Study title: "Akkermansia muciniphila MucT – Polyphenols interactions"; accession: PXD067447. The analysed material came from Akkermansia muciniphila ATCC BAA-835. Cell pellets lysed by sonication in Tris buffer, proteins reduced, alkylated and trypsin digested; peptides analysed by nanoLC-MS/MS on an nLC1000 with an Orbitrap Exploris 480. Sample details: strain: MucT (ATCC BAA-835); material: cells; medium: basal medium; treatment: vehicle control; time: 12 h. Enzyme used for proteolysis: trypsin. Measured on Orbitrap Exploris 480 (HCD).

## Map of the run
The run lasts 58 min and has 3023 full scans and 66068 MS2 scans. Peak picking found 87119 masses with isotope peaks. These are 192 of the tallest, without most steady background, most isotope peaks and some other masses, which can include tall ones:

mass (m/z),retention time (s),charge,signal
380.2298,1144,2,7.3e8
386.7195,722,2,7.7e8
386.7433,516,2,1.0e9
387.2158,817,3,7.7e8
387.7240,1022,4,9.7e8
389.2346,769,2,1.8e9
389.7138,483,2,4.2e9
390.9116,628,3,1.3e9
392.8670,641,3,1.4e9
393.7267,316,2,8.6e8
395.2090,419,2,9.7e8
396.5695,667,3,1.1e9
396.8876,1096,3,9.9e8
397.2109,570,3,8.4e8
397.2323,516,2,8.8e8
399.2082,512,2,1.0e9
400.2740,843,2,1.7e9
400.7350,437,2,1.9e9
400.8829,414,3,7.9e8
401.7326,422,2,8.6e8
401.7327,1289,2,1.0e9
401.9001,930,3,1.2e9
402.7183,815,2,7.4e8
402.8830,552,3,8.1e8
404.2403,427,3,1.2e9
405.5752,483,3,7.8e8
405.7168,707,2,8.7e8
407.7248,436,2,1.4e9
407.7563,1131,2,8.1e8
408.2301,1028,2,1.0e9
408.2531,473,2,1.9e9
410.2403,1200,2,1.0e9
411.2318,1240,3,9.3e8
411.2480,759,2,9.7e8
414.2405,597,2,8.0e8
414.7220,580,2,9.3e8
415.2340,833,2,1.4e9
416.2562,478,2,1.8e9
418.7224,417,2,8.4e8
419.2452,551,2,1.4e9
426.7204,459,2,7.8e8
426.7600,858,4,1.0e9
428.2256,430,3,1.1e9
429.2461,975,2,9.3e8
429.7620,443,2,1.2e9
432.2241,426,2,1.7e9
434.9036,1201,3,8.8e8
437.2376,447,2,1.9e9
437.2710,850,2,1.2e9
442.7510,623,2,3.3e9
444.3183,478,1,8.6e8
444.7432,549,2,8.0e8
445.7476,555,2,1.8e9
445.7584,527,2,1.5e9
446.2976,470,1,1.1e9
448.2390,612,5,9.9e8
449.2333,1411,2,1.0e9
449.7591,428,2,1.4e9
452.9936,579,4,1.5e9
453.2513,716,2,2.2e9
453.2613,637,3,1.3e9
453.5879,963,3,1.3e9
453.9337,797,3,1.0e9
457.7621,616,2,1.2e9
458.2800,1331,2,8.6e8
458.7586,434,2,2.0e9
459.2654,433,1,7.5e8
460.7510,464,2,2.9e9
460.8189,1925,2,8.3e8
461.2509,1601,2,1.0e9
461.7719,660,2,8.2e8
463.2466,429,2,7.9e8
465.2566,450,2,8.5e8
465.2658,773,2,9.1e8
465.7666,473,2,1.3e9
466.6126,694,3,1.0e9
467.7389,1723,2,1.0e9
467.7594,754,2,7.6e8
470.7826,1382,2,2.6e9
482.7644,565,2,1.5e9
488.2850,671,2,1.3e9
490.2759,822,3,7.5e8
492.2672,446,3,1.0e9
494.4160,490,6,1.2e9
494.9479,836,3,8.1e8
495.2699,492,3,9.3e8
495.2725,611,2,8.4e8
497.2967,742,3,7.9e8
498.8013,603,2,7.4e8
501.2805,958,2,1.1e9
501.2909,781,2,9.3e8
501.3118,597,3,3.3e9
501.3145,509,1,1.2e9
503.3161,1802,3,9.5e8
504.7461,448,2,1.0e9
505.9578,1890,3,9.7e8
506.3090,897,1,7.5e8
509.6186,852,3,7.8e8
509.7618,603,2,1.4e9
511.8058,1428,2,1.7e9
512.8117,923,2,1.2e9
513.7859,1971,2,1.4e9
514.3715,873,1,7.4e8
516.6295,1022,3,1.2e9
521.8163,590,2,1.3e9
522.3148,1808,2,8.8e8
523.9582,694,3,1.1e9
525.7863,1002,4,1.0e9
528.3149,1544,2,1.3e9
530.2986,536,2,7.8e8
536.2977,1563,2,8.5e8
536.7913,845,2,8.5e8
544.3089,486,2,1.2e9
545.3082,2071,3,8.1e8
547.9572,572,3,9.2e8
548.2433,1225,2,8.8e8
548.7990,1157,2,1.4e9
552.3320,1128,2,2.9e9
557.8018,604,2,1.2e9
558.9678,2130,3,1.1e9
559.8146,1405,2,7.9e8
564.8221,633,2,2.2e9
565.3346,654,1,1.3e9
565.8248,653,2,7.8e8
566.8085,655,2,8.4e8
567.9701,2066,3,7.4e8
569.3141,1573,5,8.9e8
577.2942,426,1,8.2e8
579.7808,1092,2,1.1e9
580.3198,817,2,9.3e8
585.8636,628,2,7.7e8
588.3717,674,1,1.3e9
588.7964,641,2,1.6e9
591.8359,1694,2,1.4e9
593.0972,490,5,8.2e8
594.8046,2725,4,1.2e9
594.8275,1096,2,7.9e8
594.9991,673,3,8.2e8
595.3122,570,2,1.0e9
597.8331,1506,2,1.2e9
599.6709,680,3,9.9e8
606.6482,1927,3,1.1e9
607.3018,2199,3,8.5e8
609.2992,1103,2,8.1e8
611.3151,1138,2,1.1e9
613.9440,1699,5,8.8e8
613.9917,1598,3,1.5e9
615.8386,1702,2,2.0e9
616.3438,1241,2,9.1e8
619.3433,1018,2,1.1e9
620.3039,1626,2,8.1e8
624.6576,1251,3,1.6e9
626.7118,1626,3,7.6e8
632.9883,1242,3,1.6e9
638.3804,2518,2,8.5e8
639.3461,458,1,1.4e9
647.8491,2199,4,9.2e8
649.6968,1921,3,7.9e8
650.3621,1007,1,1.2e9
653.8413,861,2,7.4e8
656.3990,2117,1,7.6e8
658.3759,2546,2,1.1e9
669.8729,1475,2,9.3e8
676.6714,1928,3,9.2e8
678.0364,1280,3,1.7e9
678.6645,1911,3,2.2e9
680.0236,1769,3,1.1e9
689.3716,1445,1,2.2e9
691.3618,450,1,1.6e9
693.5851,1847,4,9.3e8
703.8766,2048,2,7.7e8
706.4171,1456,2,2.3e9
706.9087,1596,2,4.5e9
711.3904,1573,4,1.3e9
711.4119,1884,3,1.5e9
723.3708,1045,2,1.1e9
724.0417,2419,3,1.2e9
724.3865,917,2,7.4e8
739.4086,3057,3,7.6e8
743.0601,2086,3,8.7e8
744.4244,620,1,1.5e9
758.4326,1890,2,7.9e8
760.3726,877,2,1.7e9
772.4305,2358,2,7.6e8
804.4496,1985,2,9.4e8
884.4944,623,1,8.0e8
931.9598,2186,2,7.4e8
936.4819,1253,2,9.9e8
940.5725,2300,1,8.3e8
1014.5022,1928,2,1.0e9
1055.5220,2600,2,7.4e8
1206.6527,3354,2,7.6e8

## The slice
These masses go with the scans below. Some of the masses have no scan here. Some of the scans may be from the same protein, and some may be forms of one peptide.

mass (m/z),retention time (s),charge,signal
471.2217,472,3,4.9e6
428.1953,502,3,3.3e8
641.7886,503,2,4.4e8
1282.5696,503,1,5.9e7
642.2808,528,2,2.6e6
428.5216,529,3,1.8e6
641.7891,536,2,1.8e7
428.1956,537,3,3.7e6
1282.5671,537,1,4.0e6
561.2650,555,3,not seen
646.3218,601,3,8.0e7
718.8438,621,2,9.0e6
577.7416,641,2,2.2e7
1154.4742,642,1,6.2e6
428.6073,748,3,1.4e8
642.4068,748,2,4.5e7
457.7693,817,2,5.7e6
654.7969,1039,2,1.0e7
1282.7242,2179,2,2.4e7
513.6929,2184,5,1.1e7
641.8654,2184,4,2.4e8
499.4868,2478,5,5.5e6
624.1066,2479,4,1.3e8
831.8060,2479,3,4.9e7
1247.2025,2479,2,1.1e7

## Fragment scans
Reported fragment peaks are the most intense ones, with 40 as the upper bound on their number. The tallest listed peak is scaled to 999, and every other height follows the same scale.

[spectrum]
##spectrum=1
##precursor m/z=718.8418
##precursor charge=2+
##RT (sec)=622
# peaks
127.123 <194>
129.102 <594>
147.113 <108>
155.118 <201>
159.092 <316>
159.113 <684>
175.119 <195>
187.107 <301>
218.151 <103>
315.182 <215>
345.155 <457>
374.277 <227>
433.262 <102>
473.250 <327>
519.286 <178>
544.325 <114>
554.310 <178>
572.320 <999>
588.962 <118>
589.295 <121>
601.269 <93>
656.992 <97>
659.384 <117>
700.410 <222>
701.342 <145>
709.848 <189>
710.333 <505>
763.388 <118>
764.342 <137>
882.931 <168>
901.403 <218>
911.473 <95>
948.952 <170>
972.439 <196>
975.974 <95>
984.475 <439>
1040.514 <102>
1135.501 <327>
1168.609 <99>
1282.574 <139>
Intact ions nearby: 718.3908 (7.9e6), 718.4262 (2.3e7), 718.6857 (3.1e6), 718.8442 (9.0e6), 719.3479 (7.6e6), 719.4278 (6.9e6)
Shortlist: {"[+26.0157]-KFYAHDENSTAK": "80%", "another sequence or form": "20%"}
From: Small ribosomal subunit protein uS17 (rpsQ, B2UMT0), if the peptide is right
Peak identities: 127.123 a1, 129.102 y1-18, 147.113 y1, 155.118 b1, 218.151 y2, 601.269 b10-18^2+, 710.333 precursor-17^2+, 764.342 y7, 901.403 y8, 972.439 y9, 1135.501 y10, 1282.574 y11

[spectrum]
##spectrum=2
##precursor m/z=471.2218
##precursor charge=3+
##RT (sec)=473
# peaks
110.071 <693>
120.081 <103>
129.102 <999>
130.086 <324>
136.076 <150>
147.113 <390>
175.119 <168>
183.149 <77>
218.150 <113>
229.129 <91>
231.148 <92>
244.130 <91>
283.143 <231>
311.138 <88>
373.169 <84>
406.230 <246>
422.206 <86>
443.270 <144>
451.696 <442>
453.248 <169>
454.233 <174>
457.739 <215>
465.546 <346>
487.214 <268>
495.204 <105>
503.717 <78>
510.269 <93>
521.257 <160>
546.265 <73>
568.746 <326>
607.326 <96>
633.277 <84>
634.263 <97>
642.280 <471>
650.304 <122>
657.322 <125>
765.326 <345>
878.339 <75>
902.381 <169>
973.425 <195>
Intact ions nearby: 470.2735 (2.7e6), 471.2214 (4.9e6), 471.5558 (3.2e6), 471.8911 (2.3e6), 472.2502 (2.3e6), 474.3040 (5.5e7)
Shortlist: {"KFYAHDEN[+0.9840]STAK": "99%"}
From: Small ribosomal subunit protein uS17 (rpsQ, B2UMT0)
Peak identities: 110.071 imm H, 120.081 imm F, 129.102 y1-18, 130.086 y1-17, 136.076 imm Y, 147.113 y1, 218.150 y2, 283.143 int FY-28, 311.138 int FY, 373.169 b6-17^2+, 406.230 y4, 422.206 b3-17, 451.696 y8^2+, 465.546 precursor-17^3+, 487.214 y9^2+, 495.204 b8-17^2+, 503.717 b8^2+, 510.269 b4, 521.257 y5, 568.746 y10^2+, 633.277 b11^2+, 642.280 y11^2+, 650.304 y6, 765.326 y7, 902.381 y8, 973.425 y9

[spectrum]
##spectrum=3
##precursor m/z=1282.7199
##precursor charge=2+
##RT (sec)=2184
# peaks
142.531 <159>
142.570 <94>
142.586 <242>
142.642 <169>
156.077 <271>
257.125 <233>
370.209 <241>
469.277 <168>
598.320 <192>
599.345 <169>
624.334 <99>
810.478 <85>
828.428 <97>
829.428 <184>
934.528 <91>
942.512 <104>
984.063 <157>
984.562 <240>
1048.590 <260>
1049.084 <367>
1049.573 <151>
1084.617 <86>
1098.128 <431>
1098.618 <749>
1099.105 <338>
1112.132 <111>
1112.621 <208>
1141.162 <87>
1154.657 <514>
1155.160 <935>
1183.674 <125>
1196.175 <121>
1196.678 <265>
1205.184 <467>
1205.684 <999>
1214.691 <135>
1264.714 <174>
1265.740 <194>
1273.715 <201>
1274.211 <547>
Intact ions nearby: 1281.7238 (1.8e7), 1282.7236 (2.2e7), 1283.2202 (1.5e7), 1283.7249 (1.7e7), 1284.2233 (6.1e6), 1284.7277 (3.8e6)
Shortlist: {"IVETRPLSKLKC[+71.0371]WELVEVLTH": "35%", "another sequence or form": "65%"}
From: Small ribosomal subunit protein uS17 (rpsQ, B2UMT0), if the peptide is right
Peak identities: 156.077 y1, 257.125 y2, 370.209 y3, 469.277 y4, 598.320 y5, 810.478 y7, 934.528 b15^2+, 984.063 b16^2+, 984.562 b16^2+ isotope, 1048.590 b17^2+, 1049.084 b17^2+ isotope, 1154.657 b19^2+, 1155.160 b19^2+ isotope, 1196.175 b20-18^2+, 1196.678 b20-17^2+, 1205.184 b20^2+, 1205.684 b20^2+ isotope, 1273.715 precursor-18^2+, 1274.211 precursor-17^2+

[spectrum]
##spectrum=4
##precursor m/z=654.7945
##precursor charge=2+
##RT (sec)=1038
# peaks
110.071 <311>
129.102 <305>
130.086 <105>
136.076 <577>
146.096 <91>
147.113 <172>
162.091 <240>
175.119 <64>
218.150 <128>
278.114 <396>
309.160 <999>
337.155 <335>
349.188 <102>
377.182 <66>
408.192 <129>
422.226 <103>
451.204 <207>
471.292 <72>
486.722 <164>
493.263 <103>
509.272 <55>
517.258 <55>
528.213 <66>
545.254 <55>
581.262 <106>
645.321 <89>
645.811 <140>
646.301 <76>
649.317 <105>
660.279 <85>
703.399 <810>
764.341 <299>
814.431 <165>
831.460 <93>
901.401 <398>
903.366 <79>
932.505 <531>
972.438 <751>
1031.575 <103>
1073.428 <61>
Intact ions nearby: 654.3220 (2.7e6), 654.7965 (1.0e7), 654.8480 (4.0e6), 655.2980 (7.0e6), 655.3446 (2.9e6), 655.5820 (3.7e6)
Shortlist: {"[+26.0157]-FYAHDENSTAK": "40%", "another sequence or form": "60%"}
From: Small ribosomal subunit protein uS17 (rpsQ, B2UMT0), if the peptide is right
Peak identities: 110.071 imm H, 129.102 y1-18, 130.086 y1-17, 136.076 imm Y, 146.096 a1, 147.113 y1, 218.150 y2, 309.160 a2, 337.155 b2, 408.192 b3, 451.204 y8^2+, 486.722 y9^2+, 517.258 a4, 545.254 b4, 649.317 y6, 660.279 b5, 764.341 y7, 901.401 y8, 903.366 b7, 972.438 y9, 1073.428 b9-18

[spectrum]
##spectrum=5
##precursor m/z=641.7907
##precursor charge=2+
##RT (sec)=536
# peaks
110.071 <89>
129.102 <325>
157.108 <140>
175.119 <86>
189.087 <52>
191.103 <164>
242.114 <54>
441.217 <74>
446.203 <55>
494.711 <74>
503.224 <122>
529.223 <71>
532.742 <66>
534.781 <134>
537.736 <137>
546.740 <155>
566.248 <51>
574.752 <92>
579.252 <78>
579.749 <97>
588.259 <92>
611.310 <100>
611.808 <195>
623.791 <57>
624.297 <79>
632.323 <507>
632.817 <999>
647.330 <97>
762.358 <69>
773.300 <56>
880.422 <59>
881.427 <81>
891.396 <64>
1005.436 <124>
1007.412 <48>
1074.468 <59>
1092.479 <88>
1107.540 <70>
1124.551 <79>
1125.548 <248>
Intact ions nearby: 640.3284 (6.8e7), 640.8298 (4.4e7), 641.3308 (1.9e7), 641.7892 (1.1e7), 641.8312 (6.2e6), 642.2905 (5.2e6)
Shortlist: {"KFYAHDENSTA": "99%"}
From: Small ribosomal subunit protein uS17 (rpsQ, B2UMT0)
Peak identities: 110.071 imm H, 191.103 y2, 446.203 b7^2+, 494.711 b8-17^2+, 503.224 b8^2+, 537.736 b9-18^2+, 546.740 b9^2+, 588.259 b10-18^2+, 647.330 b5, 762.358 b6, 773.300 y7, 891.396 b7, 1005.436 b8, 1007.412 y9, 1074.468 b9-18, 1092.479 b9

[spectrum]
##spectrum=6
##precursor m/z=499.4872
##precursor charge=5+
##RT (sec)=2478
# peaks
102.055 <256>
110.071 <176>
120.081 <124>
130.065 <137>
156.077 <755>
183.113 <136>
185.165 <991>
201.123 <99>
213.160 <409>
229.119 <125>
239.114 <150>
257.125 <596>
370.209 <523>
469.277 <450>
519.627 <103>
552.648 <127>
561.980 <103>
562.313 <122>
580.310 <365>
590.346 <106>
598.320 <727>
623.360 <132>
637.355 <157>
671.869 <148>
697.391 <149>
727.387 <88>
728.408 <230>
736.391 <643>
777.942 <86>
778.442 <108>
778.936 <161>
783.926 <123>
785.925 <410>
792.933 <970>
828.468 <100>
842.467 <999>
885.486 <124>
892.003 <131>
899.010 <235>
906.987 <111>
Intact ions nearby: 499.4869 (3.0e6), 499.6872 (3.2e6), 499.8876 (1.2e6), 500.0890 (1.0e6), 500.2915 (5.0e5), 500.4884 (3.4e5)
Shortlist: {"IVETRPLSKLKCWELVEVLTH": "99%"}
From: Small ribosomal subunit protein uS17 (rpsQ, B2UMT0)
Peak identities: 102.055 imm E, 110.071 imm H, 156.077 y1, 183.113 int LS-18, 185.165 a2, 201.123 int LS, 213.160 b2, 229.119 int VE, 239.114 y2-18, 257.125 y2, 370.209 y3, 469.277 y4, 561.980 b14^3+, 562.313 y14^3+, 580.310 y5-18, 598.320 y5, 697.391 y6, 777.942 b13^2+, 778.442 b13^2+ isotope, 842.467 b14^2+, 899.010 b15^2+

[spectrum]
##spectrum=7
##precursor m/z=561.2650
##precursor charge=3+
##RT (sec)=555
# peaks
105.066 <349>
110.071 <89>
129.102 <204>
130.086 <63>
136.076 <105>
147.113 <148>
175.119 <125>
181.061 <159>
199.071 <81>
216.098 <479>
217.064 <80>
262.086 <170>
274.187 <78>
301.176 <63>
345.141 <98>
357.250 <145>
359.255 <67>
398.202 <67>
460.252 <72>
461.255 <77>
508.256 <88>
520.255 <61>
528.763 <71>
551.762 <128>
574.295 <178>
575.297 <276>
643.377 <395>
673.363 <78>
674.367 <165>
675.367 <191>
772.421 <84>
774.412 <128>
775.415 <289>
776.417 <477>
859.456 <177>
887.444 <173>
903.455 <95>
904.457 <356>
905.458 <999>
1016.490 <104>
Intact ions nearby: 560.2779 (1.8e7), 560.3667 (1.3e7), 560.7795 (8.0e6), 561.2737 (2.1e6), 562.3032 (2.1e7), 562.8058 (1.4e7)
Shortlist: {"FYAHDENSTAKVGDK": "60%", "another sequence or form": "40%"}
From: Small ribosomal subunit protein uS17 (rpsQ, B2UMT0), if the peptide is right
Peak identities: 110.071 imm H, 129.102 y1-18, 130.086 y1-17, 136.076 imm Y, 147.113 y1, 460.252 y9^2+
Looks chimeric with: SQETVNGEVR [z=2] - 175.119 y1, 216.098 b2, 274.187 y2, 345.141 b3, 574.295 y5, 673.363 y6, 774.412 y7, 903.455 y8

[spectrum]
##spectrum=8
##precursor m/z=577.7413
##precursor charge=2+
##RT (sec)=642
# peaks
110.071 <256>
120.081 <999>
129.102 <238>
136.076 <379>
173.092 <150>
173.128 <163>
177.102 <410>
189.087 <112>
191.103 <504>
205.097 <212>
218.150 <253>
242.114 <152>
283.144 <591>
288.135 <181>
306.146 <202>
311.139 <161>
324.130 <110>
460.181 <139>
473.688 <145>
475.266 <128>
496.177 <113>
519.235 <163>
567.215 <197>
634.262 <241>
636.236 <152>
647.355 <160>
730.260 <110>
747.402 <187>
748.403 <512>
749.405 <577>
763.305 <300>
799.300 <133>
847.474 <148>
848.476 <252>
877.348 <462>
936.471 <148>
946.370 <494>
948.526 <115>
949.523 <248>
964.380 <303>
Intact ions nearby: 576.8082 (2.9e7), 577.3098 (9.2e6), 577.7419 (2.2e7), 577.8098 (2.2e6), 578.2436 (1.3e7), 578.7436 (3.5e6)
Compared with scan 5, this peptide measures about 128.10 Da lighter. Shared peaks include that scan's y2. Shifted by that mass: scan 5's b5 to 519.235 (b4 here), b6 to 634.262 (b5 here), b7 to 763.305 (b6 here), b8 to 877.348 (b7 here), b9 to 964.380 (b8 here).
Shortlist: {"FYAHDENSTA": "99%"}
From: Small ribosomal subunit protein uS17 (rpsQ, B2UMT0)
Peak identities: 110.071 imm H, 120.081 imm F, 136.076 imm Y, 173.092 y2-18, 189.087 int ST, 191.103 y2, 283.144 a2, 311.139 b2, 324.130 int AHD, 473.688 b8-18^2+, 496.177 int HDEN, 519.235 b4, 634.262 b5, 763.305 b6, 877.348 b7, 946.370 b8-18, 964.380 b8

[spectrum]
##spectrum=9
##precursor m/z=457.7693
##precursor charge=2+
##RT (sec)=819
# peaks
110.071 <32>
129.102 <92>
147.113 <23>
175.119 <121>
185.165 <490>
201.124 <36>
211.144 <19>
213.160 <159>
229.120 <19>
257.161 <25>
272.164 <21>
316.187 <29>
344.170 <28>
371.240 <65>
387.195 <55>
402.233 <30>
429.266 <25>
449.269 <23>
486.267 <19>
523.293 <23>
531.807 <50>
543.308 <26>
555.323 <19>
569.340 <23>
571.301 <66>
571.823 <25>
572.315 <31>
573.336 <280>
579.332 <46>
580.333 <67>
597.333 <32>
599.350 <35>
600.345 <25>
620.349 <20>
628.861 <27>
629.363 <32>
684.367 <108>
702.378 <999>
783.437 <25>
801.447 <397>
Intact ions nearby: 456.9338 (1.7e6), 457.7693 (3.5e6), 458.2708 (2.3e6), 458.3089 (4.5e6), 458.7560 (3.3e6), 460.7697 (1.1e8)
Shortlist: {"IVETRPLS": "98%"}
From: Small ribosomal subunit protein uS17 (rpsQ, B2UMT0)
Peak identities: 185.165 a2, 201.124 y2-18, 211.144 int PL, 213.160 b2, 229.120 int VE, 316.187 y3, 486.267 int VETR, 555.323 y5-18, 573.336 y5, 599.350 b5, 684.367 y6-18, 702.378 y6, 783.437 y7-18, 801.447 y7

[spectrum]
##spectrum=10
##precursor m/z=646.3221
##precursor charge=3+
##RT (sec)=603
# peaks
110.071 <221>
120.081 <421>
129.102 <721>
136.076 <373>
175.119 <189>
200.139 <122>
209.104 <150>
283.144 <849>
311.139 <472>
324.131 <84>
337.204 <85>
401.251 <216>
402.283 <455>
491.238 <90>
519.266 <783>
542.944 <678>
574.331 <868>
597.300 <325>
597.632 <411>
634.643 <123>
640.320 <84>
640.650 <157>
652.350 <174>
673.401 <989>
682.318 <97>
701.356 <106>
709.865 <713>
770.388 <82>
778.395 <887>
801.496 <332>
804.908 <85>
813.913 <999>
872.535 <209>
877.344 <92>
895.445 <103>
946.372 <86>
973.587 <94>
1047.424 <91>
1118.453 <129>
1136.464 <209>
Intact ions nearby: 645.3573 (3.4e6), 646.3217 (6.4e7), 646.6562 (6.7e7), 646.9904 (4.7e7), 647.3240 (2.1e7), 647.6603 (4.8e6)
Relative to scan 8, the neutral mass is about 782.48 Da heavier. Recurring here: scan 8's b2 and b7. Moved by the same mass: that scan's y2 to 973.587 (y9 here).
Shortlist: {"FYAHDENSTAKVGDKVR": "99%"}
From: Small ribosomal subunit protein uS17 (rpsQ, B2UMT0)
Peak identities: 110.071 imm H, 120.081 imm F, 136.076 imm Y, 175.119 y1, 200.139 int AK, 209.104 int AH, 283.144 a2, 311.139 b2, 324.131 int AHD, 337.204 y6^2+, 401.251 y7^2+, 402.283 y3, 519.266 y14^3+, 542.944 y15^3+, 574.331 y5, 597.300 y16^3+, 597.632 y16^3+ isotope, 640.320 precursor-18^3+, 640.650 precursor-17^3+, 652.350 y12^2+, 673.401 y6, 682.318 b12^2+, 701.356 y13-17^2+, 709.865 y13^2+, 778.395 y14^2+, 801.496 y7, 804.908 y15-18^2+, 813.913 y15^2+, 872.535 y8, 877.344 b7, 895.445 y16^2+, 946.372 b8-18, 973.587 y9, 1047.424 b9-18, 1118.453 b10-18, 1136.464 b10

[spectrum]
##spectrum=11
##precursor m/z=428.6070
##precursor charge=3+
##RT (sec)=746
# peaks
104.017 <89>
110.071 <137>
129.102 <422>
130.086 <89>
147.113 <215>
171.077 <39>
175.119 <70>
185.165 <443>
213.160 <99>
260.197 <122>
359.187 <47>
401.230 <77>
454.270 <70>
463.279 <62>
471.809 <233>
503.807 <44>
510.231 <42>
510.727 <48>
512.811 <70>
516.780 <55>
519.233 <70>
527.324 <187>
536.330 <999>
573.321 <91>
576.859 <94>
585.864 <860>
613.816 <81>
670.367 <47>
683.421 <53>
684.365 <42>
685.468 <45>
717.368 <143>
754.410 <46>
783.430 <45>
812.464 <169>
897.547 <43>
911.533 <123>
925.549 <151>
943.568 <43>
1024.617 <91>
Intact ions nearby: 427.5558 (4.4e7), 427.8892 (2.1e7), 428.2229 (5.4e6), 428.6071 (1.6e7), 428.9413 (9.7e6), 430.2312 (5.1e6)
Shortlist: {"IVETRPLSKLK": "99%"}
From: Small ribosomal subunit protein uS17 (rpsQ, B2UMT0)
Peak identities: 129.102 y1-18, 130.086 y1-17, 147.113 y1, 185.165 a2, 213.160 b2, 260.197 y2, 471.809 y8^2+, 503.807 b9-18^2+, 512.811 b9^2+, 527.324 y9-18^2+, 536.330 y9^2+, 576.859 y10-18^2+, 585.864 y10^2+, 1024.617 b9

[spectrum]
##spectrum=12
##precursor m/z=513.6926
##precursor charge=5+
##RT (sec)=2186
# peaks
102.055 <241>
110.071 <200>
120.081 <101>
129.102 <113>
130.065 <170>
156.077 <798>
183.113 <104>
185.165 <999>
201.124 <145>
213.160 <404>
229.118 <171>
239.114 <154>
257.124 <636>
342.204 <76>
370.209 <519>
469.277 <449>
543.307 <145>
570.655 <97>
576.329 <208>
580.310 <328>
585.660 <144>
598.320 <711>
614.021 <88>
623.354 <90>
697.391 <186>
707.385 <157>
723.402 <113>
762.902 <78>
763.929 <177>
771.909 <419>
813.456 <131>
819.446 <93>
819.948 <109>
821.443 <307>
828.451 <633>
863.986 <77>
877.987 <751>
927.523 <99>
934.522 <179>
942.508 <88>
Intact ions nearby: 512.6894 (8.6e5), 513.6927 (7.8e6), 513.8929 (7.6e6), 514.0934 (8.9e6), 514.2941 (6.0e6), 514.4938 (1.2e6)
Compared with scan 6, the neutral mass is about 71.03 Da heavier. Shared peaks include that scan's b2, y1, y2, y3, y4, y5 and y6. Moved by the same mass, divided by the ion's charge: that scan's b14^2+ to 877.987, b14^3+ to 585.660, b15^2+ to 934.522.
Shortlist: {"IVETRPLSKLKC[+71.0371]WELVEVLTH": "65%", "another sequence or form": "35%"}
From: Small ribosomal subunit protein uS17 (rpsQ, B2UMT0), if the peptide is right
Peak identities: 102.055 imm E, 110.071 imm H, 156.077 y1, 183.113 int LS-18, 185.165 a2, 201.124 int LS, 213.160 b2, 229.118 int VE, 239.114 y2-18, 257.124 y2, 342.204 b3, 370.209 y3, 469.277 y4, 580.310 y5-18, 585.660 b14^3+, 598.320 y5, 623.354 b15^3+, 697.391 y6, 877.987 b14^2+, 934.522 b15^2+

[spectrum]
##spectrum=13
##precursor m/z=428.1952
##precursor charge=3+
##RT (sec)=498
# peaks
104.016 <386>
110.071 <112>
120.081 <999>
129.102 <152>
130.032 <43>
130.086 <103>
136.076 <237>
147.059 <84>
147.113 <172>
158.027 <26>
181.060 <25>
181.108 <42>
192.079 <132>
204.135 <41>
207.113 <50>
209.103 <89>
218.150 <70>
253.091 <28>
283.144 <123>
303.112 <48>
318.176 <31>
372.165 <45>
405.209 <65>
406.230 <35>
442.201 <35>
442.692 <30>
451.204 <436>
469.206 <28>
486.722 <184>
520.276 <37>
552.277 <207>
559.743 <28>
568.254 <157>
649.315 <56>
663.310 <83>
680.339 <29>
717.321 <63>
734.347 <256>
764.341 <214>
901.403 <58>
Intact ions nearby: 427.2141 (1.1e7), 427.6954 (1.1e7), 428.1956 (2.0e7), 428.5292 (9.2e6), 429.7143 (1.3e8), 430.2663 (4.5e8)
Against scan 10, the neutral mass is about 654.38 Da lighter. Moved by the same mass, divided by the ion's charge: that scan's y7 to 147.113 (y1 here), y8 to 218.150 (y2 here), y14^2+ to 451.204 (y8^2+ here), y15^2+ to 486.722 (y9^2+ here), y16^2+ to 568.254 (y10^2+ here).
Shortlist: {"FYAHDENSTAK": "99%"}
From: Small ribosomal subunit protein uS17 (rpsQ, B2UMT0)
Peak identities: 110.071 imm H, 120.081 imm F, 129.102 y1-18, 130.086 y1-17, 136.076 imm Y, 147.113 y1, 181.108 int AH-28, 209.103 int AH, 218.150 y2, 253.091 int HD, 283.144 a2, 372.165 int YAH, 406.230 y4, 442.201 y8-18^2+, 442.692 y8-17^2+, 451.204 y8^2+, 486.722 y9^2+, 520.276 y5, 559.743 y10-17^2+, 568.254 y10^2+, 649.315 y6, 764.341 y7, 901.403 y8

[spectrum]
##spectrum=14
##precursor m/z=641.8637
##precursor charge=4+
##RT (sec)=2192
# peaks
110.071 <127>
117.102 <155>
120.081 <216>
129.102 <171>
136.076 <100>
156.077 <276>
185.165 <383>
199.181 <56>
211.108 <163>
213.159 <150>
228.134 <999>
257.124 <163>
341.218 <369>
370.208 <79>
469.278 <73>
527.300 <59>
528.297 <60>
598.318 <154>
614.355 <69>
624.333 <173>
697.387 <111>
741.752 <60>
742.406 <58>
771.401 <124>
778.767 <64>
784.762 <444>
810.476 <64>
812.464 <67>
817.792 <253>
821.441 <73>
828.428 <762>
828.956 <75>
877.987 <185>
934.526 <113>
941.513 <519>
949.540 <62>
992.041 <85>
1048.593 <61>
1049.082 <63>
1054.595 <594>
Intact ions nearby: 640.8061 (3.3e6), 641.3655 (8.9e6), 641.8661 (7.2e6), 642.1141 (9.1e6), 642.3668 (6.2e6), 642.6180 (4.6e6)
Compared with scan 6, the neutral mass is about 71.03 Da heavier. Shared peaks include that scan's b2, y1, y2, y3, y4, y5 and y6. Shifted by that mass, divided by the ion's charge: scan 6's b14^2+ to 877.987, b15^2+ to 934.526.
Shortlist: {"IVETRPLSKLKC[+71.0371]WELVEVLTH": "55%", "another sequence or form": "45%"}
From: Small ribosomal subunit protein uS17 (rpsQ, B2UMT0), if the peptide is right
Peak identities: 110.071 imm H, 156.077 y1, 185.165 a2, 213.159 b2, 257.124 y2, 370.208 y3, 469.278 y4, 598.318 y5, 697.387 y6, 741.752 y18^3+, 784.762 y19^3+, 810.476 y7, 817.792 y20^3+, 877.987 b14^2+, 934.526 b15^2+, 1048.593 b17^2+

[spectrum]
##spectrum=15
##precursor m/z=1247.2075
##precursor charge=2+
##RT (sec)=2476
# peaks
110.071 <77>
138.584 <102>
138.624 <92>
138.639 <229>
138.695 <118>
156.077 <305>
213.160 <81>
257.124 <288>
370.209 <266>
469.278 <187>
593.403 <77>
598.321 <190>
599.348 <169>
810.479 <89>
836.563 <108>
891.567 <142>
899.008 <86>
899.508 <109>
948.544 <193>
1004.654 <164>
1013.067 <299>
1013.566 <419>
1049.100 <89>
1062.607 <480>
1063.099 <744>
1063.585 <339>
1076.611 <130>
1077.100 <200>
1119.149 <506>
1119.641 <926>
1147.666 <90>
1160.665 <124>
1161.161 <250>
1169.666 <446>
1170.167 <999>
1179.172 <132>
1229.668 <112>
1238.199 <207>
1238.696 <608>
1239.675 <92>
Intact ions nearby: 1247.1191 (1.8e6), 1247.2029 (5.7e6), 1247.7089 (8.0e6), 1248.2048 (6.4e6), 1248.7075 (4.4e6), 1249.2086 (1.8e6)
The same neutral mass as scan 6, at another charge and at about the same time. Recurring here: scan 6's b2, b15^2+, y1, y2, y3, y4 and y5.
Shortlist: {"IVETRPLSKLKCWELVEVLTH": "99%"}
From: Small ribosomal subunit protein uS17 (rpsQ, B2UMT0)
Peak identities: 110.071 imm H, 156.077 y1, 213.160 b2, 257.124 y2, 370.209 y3, 469.278 y4, 598.321 y5, 599.348 b5, 810.479 y7, 899.008 b15^2+, 899.508 y15^2+, 948.544 b16^2+, 1013.067 b17^2+, 1013.566 b17^2+ isotope, 1062.607 b18^2+, 1076.611 y18^2+, 1119.149 b19^2+, 1160.665 b20-18^2+, 1161.161 b20-17^2+, 1169.666 b20^2+, 1170.167 b20^2+ isotope, 1238.199 precursor-18^2+, 1238.696 precursor-17^2+

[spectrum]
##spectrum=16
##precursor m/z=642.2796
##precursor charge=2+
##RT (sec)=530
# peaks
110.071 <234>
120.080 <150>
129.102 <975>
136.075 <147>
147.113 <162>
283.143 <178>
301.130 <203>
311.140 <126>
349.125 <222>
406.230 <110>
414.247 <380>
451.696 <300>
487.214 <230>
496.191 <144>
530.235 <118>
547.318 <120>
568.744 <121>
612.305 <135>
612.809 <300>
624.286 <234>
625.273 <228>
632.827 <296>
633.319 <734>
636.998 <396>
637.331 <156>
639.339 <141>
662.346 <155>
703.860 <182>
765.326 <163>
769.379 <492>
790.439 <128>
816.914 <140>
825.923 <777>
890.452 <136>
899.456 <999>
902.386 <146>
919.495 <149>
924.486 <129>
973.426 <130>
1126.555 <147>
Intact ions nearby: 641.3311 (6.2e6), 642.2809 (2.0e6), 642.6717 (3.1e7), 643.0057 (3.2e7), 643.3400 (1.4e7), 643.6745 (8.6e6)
Compared with scan 13, this peptide measures about 0.98 Da heavier. The peaks in common include scan 13's y1 and y4. Moved by the same mass, divided by the ion's charge: that scan's y7 to 765.326, y8 to 902.386, y8^2+ to 451.696, y9^2+ to 487.214, y10^2+ to 568.744.
Shortlist: {"FYAHDEN[+0.9840]STAK": "95%"}
From: Small ribosomal subunit protein uS17 (rpsQ, B2UMT0)
Peak identities: 110.071 imm H, 120.080 imm F, 129.102 y1-18, 136.075 imm Y, 147.113 y1, 283.143 a2, 311.140 b2, 406.230 y4, 451.696 y8^2+, 487.214 y9^2+, 568.744 y10^2+, 765.326 y7, 902.386 y8, 973.426 y9

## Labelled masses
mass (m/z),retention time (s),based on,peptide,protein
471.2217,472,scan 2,KFYAHDEN[+0.9840]STAK,rpsQ
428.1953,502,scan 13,FYAHDENSTAK,rpsQ
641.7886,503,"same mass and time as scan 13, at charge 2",FYAHDENSTAK,rpsQ
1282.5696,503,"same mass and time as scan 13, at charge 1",FYAHDENSTAK,rpsQ
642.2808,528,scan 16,FYAHDEN[+0.9840]STAK,rpsQ
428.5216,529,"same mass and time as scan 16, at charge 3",FYAHDEN[+0.9840]STAK,rpsQ
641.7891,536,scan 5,KFYAHDENSTA,rpsQ
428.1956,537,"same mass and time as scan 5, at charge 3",KFYAHDENSTA,rpsQ
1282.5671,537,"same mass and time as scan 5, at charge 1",KFYAHDENSTA,rpsQ
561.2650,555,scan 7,FYAHDENSTAKVGDK (uncertain),"rpsQ, if the peptide is right"
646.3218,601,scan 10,FYAHDENSTAKVGDKVR,rpsQ
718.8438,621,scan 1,[+26.0157]-KFYAHDENSTAK (uncertain),"rpsQ, if the peptide is right"
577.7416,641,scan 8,FYAHDENSTA,rpsQ
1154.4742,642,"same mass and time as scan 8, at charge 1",FYAHDENSTA,rpsQ
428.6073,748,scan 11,IVETRPLSKLK,rpsQ
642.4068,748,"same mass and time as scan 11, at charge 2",IVETRPLSKLK,rpsQ
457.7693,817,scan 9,IVETRPLS,rpsQ
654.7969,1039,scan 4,[+26.0157]-FYAHDENSTAK (only a guess),"rpsQ, if the peptide is right"
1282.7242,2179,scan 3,IVETRPLSKLKC[+71.0371]WELVEVLTH (only a guess),"rpsQ, if the peptide is right"
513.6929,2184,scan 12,IVETRPLSKLKC[+71.0371]WELVEVLTH (uncertain),"rpsQ, if the peptide is right"
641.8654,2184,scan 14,IVETRPLSKLKC[+71.0371]WELVEVLTH (uncertain),"rpsQ, if the peptide is right"
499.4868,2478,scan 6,IVETRPLSKLKCWELVEVLTH,rpsQ
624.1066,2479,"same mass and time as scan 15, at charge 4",IVETRPLSKLKCWELVEVLTH,rpsQ
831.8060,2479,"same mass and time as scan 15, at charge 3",IVETRPLSKLKCWELVEVLTH,rpsQ
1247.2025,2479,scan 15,IVETRPLSKLKCWELVEVLTH,rpsQ

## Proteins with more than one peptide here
- Scans 2, 5, 6, 8, 9, 10, 11, 13, 15 and 16: 8 peptides of Small ribosomal subunit protein uS17 (rpsQ, B2UMT0). These scans cover residues 52-90 of its 90 residues. Scans 1, 3, 4, 7, 12 and 14 may belong here too.